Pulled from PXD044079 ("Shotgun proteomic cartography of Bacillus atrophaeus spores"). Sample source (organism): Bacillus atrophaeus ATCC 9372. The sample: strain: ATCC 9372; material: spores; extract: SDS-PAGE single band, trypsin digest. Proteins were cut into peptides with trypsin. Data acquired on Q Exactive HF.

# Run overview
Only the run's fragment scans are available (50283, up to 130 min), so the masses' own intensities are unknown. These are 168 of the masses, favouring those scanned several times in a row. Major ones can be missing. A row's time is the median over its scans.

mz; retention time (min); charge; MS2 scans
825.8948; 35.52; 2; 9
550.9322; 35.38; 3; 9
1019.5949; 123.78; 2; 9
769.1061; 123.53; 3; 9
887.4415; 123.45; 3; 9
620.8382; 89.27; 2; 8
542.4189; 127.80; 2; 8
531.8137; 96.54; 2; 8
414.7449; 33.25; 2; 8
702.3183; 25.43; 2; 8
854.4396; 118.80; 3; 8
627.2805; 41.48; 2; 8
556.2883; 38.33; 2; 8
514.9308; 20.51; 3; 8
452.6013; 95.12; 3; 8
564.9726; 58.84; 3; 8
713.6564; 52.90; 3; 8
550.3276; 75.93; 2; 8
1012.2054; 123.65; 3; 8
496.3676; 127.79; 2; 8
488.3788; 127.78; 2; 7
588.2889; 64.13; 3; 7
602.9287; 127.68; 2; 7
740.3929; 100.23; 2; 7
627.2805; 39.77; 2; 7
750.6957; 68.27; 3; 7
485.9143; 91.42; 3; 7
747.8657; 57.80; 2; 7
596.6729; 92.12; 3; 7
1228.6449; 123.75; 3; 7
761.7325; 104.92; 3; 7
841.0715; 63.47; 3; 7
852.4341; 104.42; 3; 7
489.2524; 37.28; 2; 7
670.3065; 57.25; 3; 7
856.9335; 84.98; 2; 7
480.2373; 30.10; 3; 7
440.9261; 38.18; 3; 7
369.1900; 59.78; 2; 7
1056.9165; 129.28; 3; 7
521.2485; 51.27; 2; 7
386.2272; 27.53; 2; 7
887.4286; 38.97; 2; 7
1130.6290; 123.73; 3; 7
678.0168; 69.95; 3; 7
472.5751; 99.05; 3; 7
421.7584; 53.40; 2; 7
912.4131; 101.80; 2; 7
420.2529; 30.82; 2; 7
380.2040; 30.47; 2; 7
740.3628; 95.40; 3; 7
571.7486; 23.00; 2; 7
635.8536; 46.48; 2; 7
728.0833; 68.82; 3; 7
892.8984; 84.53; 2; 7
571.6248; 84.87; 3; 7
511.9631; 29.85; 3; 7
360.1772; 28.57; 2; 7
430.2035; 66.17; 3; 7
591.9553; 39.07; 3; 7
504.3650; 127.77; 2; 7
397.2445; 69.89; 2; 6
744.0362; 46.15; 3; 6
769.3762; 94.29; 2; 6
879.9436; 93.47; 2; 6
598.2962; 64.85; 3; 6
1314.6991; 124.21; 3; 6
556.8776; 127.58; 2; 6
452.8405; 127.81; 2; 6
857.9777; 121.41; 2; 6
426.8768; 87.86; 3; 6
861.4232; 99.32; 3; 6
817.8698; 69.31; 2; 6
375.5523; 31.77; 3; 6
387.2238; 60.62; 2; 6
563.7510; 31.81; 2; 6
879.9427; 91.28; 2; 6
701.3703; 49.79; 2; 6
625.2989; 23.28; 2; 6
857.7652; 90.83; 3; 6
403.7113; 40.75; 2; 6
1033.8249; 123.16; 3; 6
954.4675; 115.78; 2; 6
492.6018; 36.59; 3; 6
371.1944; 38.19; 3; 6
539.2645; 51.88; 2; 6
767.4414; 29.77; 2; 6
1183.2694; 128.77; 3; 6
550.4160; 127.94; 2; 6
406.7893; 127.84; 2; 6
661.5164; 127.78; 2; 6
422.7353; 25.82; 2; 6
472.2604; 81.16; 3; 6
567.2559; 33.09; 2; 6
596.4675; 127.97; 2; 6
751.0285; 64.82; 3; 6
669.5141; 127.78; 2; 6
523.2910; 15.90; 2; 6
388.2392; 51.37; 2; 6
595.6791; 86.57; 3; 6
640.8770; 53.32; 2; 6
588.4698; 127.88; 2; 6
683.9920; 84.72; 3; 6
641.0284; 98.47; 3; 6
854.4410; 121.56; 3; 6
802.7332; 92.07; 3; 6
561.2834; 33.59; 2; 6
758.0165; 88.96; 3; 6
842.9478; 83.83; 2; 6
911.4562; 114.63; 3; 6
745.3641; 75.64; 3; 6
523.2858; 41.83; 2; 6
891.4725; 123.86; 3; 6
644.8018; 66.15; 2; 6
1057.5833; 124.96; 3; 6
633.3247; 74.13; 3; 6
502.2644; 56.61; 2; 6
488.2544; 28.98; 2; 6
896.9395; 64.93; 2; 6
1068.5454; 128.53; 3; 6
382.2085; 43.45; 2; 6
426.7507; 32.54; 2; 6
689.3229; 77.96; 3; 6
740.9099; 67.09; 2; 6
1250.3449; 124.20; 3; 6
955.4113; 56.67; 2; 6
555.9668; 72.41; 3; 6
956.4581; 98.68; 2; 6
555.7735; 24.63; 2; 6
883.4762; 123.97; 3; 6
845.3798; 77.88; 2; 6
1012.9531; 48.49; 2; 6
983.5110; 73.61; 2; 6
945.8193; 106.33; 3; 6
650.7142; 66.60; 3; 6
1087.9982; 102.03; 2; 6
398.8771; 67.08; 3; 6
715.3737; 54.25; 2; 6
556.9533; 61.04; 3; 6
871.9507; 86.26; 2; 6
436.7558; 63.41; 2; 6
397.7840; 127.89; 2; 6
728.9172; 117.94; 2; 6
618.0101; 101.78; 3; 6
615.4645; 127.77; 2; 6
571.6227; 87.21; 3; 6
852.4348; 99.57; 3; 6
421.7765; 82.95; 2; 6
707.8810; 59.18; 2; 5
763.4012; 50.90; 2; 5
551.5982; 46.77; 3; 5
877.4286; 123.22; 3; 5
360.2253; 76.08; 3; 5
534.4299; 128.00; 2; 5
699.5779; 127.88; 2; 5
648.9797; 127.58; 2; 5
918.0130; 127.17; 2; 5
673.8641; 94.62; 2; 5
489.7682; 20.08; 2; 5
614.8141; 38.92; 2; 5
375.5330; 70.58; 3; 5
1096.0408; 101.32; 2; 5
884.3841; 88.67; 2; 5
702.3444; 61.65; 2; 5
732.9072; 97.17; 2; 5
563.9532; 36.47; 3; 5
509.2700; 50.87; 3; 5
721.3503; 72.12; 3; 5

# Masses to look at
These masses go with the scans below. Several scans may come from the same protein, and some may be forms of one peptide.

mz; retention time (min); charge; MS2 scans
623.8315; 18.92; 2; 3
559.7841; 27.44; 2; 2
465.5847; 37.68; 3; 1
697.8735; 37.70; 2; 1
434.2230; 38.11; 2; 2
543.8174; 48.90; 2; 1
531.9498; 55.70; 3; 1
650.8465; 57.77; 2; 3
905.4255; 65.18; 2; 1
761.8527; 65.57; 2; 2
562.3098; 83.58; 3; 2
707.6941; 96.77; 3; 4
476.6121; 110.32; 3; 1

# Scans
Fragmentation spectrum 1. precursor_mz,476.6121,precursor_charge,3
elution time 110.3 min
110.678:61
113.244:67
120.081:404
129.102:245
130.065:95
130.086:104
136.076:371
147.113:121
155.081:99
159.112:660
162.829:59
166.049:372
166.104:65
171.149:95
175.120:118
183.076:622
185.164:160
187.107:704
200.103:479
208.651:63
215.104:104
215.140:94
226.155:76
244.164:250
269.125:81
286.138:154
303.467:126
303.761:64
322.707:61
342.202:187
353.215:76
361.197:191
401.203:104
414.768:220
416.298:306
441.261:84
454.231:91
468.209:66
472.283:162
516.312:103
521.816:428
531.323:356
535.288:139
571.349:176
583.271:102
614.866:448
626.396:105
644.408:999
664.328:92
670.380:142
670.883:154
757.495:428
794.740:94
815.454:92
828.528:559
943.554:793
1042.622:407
Fragment assignments: 147.113 is y1 | 416.298 is y3 | 208.651 is y3^2 | 531.323 is y4 | 644.408 is y5 | 322.707 is y5^2 | 757.495 is y6 | 828.528 is y7 | 414.768 is y7^2 | 943.554 is y8 | 472.283 is y8^2 | 1042.622 is y9 | 521.816 is y9^2 | 571.349 is y10^2 | 614.866 is y11^2 | 200.103 is b2 | 129.102 is y1-H2O | 130.086 is y1-NH3 | 626.396 is y5-H2O | 670.380 is y12-NH3^2 | 183.076 is b2-NH3 | 269.125 is b3-H2O | 583.271 is b6-NH3 | 159.112 is internal SV-CO | 187.107 is internal SV | 215.104 is internal VD | 286.138 is internal VDA | 342.202 is internal LLD | 401.203 is internal SVVD | 670.883 is y12-NH3^2 M+1
Sequence: AQSVVDALLDRLK, almost certain
From: NAD(FAD) dehydrogenase (BATR1942_12820, A0ABM5M085)

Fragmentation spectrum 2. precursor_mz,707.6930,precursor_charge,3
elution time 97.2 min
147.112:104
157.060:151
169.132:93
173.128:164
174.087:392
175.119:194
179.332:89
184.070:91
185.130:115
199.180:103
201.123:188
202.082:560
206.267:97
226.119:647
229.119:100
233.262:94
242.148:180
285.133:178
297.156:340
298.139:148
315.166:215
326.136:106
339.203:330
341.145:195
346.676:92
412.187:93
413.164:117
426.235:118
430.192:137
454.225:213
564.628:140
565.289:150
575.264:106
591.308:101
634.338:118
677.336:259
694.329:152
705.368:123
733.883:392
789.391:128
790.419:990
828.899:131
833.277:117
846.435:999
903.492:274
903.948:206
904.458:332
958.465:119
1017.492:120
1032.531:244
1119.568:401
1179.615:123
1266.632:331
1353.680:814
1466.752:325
Fragment assignments: 175.119 is y1 | 790.419 is y6 | 903.492 is y7 | 1032.531 is y8 | 1119.568 is y9 | 1266.632 is y10 | 1353.680 is y11 | 677.336 is y11^2 | 1466.752 is y12 | 733.883 is y12^2 | 846.435 is y14^2 | 903.948 is y15^2 | 202.082 is b2 | 315.166 is b3 | 430.192 is b4 | 789.391 is y13-NH3^2 | 184.070 is b2-H2O | 297.156 is b3-H2O | 298.139 is b3-NH3 | 412.187 is b4-H2O | 413.164 is b4-NH3 | 174.087 is a2 | 173.128 is internal SI-CO | 201.123 is internal SI | 226.119 is internal PQ | 229.119 is internal ID | 242.148 is internal QI | 339.203 is internal PQI | 341.145 is internal DPQ | 426.235 is internal PQIS | 454.225 is internal IDPQ
Sequence: NSIDPQISFSELPKENFR, almost certain
From: NAD(FAD) dehydrogenase (BATR1942_12820, A0ABM5M085)

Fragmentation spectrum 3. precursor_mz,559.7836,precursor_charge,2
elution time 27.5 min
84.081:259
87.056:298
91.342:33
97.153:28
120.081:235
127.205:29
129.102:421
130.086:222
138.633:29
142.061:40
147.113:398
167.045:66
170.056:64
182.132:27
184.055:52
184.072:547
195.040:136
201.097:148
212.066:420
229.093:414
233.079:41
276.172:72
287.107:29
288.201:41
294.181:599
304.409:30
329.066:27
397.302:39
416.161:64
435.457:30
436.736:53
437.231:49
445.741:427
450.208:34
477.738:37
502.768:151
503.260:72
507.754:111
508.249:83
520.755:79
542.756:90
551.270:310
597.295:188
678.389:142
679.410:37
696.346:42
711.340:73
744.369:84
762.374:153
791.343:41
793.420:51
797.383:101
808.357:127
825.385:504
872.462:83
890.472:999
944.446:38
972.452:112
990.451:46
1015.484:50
Fragment assignments: 147.113 is y1 | 294.181 is y2 | 678.389 is y5 | 793.420 is y6 | 890.472 is y7 | 445.741 is y7^2 | 229.093 is b2 | 696.346 is b6 | 825.385 is b7 | 972.452 is b8 | 129.102 is y1-H2O | 130.086 is y1-NH3 | 276.172 is y2-H2O | 872.462 is y7-H2O | 436.736 is y7-H2O^2 | 437.231 is y7-NH3^2 | 212.066 is b2-NH3 | 808.357 is b7-NH3 | 87.056 is a1 | 201.097 is a2 | 551.270 is precursor-NH3^2 | 597.295 is internal PDRVE | 744.369 is internal PDRVEF | 84.081 is Imm-K-NH3 | 120.081 is Imm-F
Sequence: NNPDRVEFK, almost certain
From: Large ribosomal subunit protein bL33 (rpmG, A0ABM5LZ52)

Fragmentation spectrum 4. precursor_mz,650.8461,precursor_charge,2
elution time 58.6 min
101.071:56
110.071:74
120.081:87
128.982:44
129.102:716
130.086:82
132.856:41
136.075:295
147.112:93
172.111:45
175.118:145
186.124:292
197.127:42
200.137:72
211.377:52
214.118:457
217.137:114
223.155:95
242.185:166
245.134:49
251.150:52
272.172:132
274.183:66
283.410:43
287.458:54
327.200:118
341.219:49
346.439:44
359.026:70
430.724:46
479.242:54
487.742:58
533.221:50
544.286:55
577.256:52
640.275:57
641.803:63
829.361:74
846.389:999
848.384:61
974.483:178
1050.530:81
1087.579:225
Fragment assignments: 175.118 is y1 | 846.389 is y6 | 974.483 is y7 | 487.742 is y7^2 | 544.286 is y8^2 | 214.118 is b2 | 327.200 is b3 | 829.361 is y6-NH3 | 186.124 is a2 | 242.185 is internal LK | 101.071 is Imm-Q
Sequence: NVLKPWMQER, highly likely
From: NAD(FAD) dehydrogenase (BATR1942_12820, A0ABM5M085)

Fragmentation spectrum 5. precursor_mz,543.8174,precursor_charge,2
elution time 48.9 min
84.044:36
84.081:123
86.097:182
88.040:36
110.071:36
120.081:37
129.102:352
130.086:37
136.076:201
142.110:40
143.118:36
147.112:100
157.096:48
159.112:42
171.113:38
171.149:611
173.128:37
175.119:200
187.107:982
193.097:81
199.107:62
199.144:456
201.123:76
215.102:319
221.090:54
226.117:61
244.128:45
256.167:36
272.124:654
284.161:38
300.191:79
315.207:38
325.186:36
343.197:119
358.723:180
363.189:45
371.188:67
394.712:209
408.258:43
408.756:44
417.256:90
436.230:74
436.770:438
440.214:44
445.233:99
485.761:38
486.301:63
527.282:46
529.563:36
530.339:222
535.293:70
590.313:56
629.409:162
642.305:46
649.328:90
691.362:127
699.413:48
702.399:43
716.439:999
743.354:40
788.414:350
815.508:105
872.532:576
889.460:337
Fragment assignments: 175.119 is y1 | 417.256 is y3 | 530.339 is y4 | 629.409 is y5 | 315.207 is y5^2 | 716.439 is y6 | 358.723 is y6^2 | 815.508 is y7 | 408.258 is y7^2 | 872.532 is y8 | 436.770 is y8^2 | 486.301 is y9^2 | 215.102 is b2 | 272.124 is b3 | 371.188 is b4 | 699.413 is y6-NH3 | 440.214 is b5-H2O | 88.040 is a1 | 187.107 is a2 | 244.128 is a3 | 343.197 is a4 | 129.102 is internal VG-CO | 157.096 is internal VG | 256.167 is internal VGV | 84.081 is Imm-K-NH3 | 86.097 is Imm-L/I | 408.756 is y7^2 M+1
Sequence: DVGVSVLNKR, almost certain
From: NAD(FAD) dehydrogenase (BATR1942_12820, A0ABM5M085)
Likely also present: VVTPTNLTDK (2+), giving 147.112 is y1 | 199.144 is b2 | 300.191 is b3 | 363.189 is y3 | 590.313 is y5 | 691.362 is y6 | 788.414 is y7 | 889.460 is y8

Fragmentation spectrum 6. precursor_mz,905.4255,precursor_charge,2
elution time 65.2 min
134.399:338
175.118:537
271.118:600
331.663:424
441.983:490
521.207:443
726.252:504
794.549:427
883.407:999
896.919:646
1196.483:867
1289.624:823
Fragment assignments: 175.118 is y1 | 521.207 is y4 | 1196.483 is y10 | 1289.624 is b11 | 271.118 is b2-NH3 | 896.919 is precursor-NH3^2
Sequence: MRVNITLAC(+57.02)TEC(+57.02)GER, about even
From: Large ribosomal subunit protein bL33 (rpmG, A0ABM5LZ52), if the peptide is right

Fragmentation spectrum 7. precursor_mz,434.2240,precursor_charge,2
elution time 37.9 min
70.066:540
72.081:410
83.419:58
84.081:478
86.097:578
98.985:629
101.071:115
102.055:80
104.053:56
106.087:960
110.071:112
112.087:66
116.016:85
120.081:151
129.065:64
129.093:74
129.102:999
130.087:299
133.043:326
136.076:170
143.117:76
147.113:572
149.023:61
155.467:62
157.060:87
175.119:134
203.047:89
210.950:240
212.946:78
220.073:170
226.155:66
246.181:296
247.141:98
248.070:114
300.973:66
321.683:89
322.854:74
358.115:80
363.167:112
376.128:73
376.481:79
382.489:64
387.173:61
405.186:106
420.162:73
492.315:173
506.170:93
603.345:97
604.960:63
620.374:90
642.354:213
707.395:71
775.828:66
Fragment assignments: 147.113 is y1 | 246.181 is y2 | 492.315 is y4 | 620.374 is y5 | 248.070 is b2 | 376.128 is b3 | 129.102 is y1-H2O | 130.087 is y1-NH3 | 603.345 is y5-NH3 | 358.115 is b3-H2O | 506.170 is b4-NH3 | 133.043 is a1 | 220.073 is a2 | 363.167 is internal SQF | 72.081 is Imm-V | 84.081 is Imm-K-NH3 | 101.071 is Imm-Q | 120.081 is Imm-F
Sequence: C(+57.02)SQFVVK, almost certain
From: NAD(FAD) dehydrogenase (BATR1942_12820, A0ABM5M085)

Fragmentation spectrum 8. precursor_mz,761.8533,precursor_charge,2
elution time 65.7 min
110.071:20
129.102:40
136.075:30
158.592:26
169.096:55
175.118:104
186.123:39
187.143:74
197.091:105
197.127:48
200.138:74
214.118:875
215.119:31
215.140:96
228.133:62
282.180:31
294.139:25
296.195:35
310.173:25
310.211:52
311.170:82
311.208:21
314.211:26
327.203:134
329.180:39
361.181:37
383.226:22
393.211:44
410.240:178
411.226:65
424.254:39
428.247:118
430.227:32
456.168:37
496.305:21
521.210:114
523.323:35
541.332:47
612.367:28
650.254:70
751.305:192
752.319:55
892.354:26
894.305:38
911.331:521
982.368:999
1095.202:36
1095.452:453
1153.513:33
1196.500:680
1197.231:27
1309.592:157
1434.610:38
Fragment assignments: 175.118 is y1 | 361.181 is y3 | 521.210 is y4 | 650.254 is y5 | 751.305 is y6 | 911.331 is y7 | 456.168 is y7^2 | 982.368 is y8 | 1095.452 is y9 | 1196.500 is y10 | 1309.592 is y11 | 214.118 is b2 | 327.203 is b3 | 428.247 is b4 | 541.332 is b5 | 612.367 is b6 | 894.305 is y7-NH3 | 197.091 is b2-NH3 | 310.173 is b3-NH3 | 410.240 is b4-H2O | 411.226 is b4-NH3 | 523.323 is b5-H2O | 186.123 is a2 | 187.143 is internal IT-CO | 197.127 is internal IT-H2O | 200.138 is internal NI-CO | 215.140 is internal IT | 228.133 is internal NI | 311.170 is internal NIT-H2O | 329.180 is internal NIT | 215.119 is b2 M+1
Sequence: VNITLAC(+57.02)TEC(+57.02)GER, almost certain
From: Large ribosomal subunit protein bL33 (rpmG, A0ABM5LZ52)

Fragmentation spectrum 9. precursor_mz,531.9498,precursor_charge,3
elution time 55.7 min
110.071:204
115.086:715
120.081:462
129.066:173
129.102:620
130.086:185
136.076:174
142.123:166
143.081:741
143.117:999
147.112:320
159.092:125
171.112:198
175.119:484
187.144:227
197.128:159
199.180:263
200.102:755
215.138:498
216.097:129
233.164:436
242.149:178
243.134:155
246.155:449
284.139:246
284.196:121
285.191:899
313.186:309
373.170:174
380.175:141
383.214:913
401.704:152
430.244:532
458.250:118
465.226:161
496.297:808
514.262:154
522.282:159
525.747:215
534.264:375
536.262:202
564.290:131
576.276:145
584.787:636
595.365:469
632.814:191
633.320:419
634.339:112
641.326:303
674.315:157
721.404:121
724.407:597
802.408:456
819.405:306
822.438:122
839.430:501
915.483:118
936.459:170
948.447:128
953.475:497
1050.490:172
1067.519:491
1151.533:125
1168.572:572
Fragment assignments: 175.119 is y1 | 246.155 is y2 | 383.214 is y3 | 496.297 is y4 | 595.365 is y5 | 724.407 is y6 | 839.430 is y7 | 953.475 is y8 | 1067.519 is y9 | 534.264 is y9^2 | 1168.572 is y10 | 584.787 is y10^2 | 641.326 is y11^2 | 143.081 is b2 | 200.102 is b3 | 313.186 is b4 | 1050.490 is y9-NH3 | 525.747 is y9-NH3^2 | 1151.533 is y10-NH3 | 576.276 is y10-NH3^2 | 632.814 is y11-NH3^2 | 115.086 is a2 | 285.191 is a4 | 129.066 is internal AG | 143.117 is internal GI-CO | 171.112 is internal GI | 187.144 is internal IT-CO | 197.128 is internal IT-H2O | 215.138 is internal IT | 216.097 is internal TN | 242.149 is internal AGI | 284.196 is internal GII | 110.071 is Imm-H
Sequence: AAGIITNNDEVIHAR, almost certain
From: NAD(FAD) dehydrogenase (BATR1942_12820, A0ABM5M085)

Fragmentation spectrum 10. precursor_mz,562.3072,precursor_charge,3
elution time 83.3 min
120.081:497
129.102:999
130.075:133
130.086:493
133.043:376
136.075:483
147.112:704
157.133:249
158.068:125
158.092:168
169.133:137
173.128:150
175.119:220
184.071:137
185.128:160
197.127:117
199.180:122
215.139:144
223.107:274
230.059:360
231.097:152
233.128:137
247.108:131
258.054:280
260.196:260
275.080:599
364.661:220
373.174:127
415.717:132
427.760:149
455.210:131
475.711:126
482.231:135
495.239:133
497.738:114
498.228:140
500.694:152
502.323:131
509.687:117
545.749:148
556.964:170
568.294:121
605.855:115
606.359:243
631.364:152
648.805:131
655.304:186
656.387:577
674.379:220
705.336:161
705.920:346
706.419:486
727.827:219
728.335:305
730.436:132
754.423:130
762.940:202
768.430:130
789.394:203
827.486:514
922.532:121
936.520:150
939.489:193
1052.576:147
Fragment assignments: 147.112 is y1 | 260.196 is y2 | 502.323 is y4 | 631.364 is y5 | 730.436 is y6 | 827.486 is y7 | 605.855 is y10^2 | 656.387 is y11^2 | 705.920 is y12^2 | 762.940 is y13^2 | 275.080 is b2 | 373.174 is b6^2 | 129.102 is y1-H2O | 130.086 is y1-NH3 | 754.423 is y13-NH3^2 | 258.054 is b2-NH3 | 364.661 is b6-NH3^2 | 133.043 is a1 | 455.210 is internal PVEE | 568.294 is internal PVEEL | 706.419 is y12^2 M+1
Sequence: C(+57.02)NVTNRLPVEELIK, almost certain
From: NAD(FAD) dehydrogenase (BATR1942_12820, A0ABM5M085)

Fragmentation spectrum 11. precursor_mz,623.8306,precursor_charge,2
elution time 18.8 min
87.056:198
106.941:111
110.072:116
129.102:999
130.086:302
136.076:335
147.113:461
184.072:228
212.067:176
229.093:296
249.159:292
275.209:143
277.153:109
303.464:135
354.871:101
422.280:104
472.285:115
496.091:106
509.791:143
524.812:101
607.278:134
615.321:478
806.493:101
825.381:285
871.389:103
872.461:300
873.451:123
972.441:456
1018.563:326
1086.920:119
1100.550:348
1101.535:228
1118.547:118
Against scan 3, this peptide measures about 128.09 Da heavier. Recurring here: that scan's b2, b7, b8 and y1. Moved by the same mass, divided by the ion's charge: scan 3's y2 to 422.280 (y3 here), y5 to 806.493 (y6 here), y7 to 1018.563 (y8 here), y7^2 to 509.791 (y8^2 here).
Fragment assignments: 147.113 is y1 | 275.209 is y2 | 422.280 is y3 | 806.493 is y6 | 1018.563 is y8 | 509.791 is y8^2 | 229.093 is b2 | 825.381 is b7 | 972.441 is b8 | 1100.550 is b9 | 129.102 is y1-H2O | 130.086 is y1-NH3 | 212.067 is b2-NH3 | 87.056 is a1 | 615.321 is precursor-NH3^2
Sequence: NNPDRVEFKK, almost certain
From: Large ribosomal subunit protein bL33 (rpmG, A0ABM5LZ52)

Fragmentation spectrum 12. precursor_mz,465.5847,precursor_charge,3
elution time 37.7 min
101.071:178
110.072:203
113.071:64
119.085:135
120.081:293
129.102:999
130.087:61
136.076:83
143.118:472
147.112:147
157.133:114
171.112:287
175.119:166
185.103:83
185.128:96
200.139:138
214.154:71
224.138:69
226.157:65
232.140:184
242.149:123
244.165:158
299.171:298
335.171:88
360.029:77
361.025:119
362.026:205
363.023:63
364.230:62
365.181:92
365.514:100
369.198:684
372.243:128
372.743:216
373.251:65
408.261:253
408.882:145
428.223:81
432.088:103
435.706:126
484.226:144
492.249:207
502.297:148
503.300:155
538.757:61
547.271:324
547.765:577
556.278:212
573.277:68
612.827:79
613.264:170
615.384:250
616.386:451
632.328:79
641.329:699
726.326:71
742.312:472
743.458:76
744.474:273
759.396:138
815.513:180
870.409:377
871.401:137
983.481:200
Fragment assignments: 175.119 is y1 | 232.140 is y2 | 369.198 is y3 | 185.103 is y3^2 | 484.226 is y4 | 613.264 is y5 | 742.312 is y6 | 870.409 is y7 | 435.706 is y7^2 | 983.481 is y8 | 492.249 is y8^2 | 556.278 is y9^2 | 612.827 is y10^2 | 408.882 is y10^3 | 641.329 is y11^2 | 171.112 is b2 | 547.271 is y9-H2O^2 | 547.765 is y9-NH3^2 | 632.328 is y11-H2O^2 | 143.118 is a2 | 214.154 is internal IQ-CO | 242.149 is internal IQ | 299.171 is internal GIQ | 101.071 is Imm-Q | 110.072 is Imm-H
Sequence: LGIQLKEEDHGR, almost certain
From: NAD(FAD) dehydrogenase (BATR1942_12820, A0ABM5M085)

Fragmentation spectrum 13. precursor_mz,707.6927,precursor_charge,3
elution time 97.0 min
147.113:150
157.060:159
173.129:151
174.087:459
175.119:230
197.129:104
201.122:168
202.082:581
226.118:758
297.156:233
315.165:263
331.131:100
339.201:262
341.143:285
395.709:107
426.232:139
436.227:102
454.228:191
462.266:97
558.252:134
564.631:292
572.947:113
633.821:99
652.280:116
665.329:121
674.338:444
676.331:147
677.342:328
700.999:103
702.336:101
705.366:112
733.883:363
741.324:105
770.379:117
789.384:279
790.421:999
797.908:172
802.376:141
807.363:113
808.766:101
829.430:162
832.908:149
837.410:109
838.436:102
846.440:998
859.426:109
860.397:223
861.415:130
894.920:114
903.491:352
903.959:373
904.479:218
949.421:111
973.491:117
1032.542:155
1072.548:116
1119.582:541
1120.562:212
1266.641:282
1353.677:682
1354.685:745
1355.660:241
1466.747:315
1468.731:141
The same precursor as scan 2 and at about the same time. The peaks in common include scan 2's y9, y10, y11, y11^2, y12, y12^2, y14^2 and y15^2.
Fragment assignments: 175.119 is y1 | 436.227 is y3 | 790.421 is y6 | 395.709 is y6^2 | 903.491 is y7 | 1032.542 is y8 | 1119.582 is y9 | 1266.641 is y10 | 633.821 is y10^2 | 1353.677 is y11 | 677.342 is y11^2 | 1466.747 is y12 | 733.883 is y12^2 | 797.908 is y13^2 | 846.440 is y14^2 | 903.959 is y15^2 | 202.082 is b2 | 315.165 is b3 | 676.331 is y5-NH3 | 297.156 is b3-H2O | 837.410 is b8-H2O | 770.379 is b14-NH3^2 | 174.087 is a2 | 173.129 is internal SI-CO | 201.122 is internal SI | 226.118 is internal PQ | 339.201 is internal PQI | 341.143 is internal DPQ | 426.232 is internal PQIS | 454.228 is internal IDPQ | 1354.685 is y11 M+1
Sequence: NSIDPQISFSELPKENFR, almost certain
From: NAD(FAD) dehydrogenase (BATR1942_12820, A0ABM5M085)

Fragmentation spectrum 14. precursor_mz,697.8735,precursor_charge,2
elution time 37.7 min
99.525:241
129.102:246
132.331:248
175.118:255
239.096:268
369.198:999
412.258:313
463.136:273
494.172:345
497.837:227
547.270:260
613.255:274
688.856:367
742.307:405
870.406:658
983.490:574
Same neutral mass as scan 12, at another charge and at about the same time. The peaks in common include scan 12's y1, y3, y6, y7 and y8.
Fragment assignments: 175.118 is y1 | 369.198 is y3 | 742.307 is y6 | 870.406 is y7 | 983.490 is y8 | 412.258 is b4 | 547.270 is y9-H2O^2 | 688.856 is precursor-H2O^2
Sequence: LGIQLKEEDHGR, highly likely
From: NAD(FAD) dehydrogenase (BATR1942_12820, A0ABM5M085)

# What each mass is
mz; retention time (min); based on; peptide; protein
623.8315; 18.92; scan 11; NNPDRVEFKK; rpmG
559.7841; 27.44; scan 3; NNPDRVEFK; rpmG
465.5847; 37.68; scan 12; LGIQLKEEDHGR; NAD(FAD) dehydrogenase (A0ABM5M085)
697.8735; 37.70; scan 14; LGIQLKEEDHGR; NAD(FAD) dehydrogenase (A0ABM5M085)
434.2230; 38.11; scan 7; C(+57.02)SQFVVK; NAD(FAD) dehydrogenase (A0ABM5M085)
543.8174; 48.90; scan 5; DVGVSVLNKR; NAD(FAD) dehydrogenase (A0ABM5M085)
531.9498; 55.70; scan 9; AAGIITNNDEVIHAR; NAD(FAD) dehydrogenase (A0ABM5M085)
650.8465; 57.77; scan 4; NVLKPWMQER; NAD(FAD) dehydrogenase (A0ABM5M085)
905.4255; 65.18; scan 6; MRVNITLAC(+57.02)TEC(+57.02)GER (uncertain); rpmG, if the peptide is right
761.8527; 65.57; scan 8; VNITLAC(+57.02)TEC(+57.02)GER; rpmG
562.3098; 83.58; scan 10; C(+57.02)NVTNRLPVEELIK; NAD(FAD) dehydrogenase (A0ABM5M085)
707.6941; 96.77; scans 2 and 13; NSIDPQISFSELPKENFR; NAD(FAD) dehydrogenase (A0ABM5M085)
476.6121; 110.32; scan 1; AQSVVDALLDRLK; NAD(FAD) dehydrogenase (A0ABM5M085)

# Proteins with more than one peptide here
- Scans 1, 2, 4, 5, 7, 9, 10, 12, 13 and 14: 8 peptides of NAD(FAD) dehydrogenase (BATR1942_12820, A0ABM5M085). These scans cover residues 50-63, 91-102, 110-122, 144-158, 218-227, 253-259, 300-309 and 318-335 of its 422 residues.
- Scans 3, 8 and 11: 3 peptides of Large ribosomal subunit protein bL33 (rpmG, A0ABM5LZ52). These scans cover residues 3-15 and 25-34 of its 49 residues. Scan 6 may belong here too.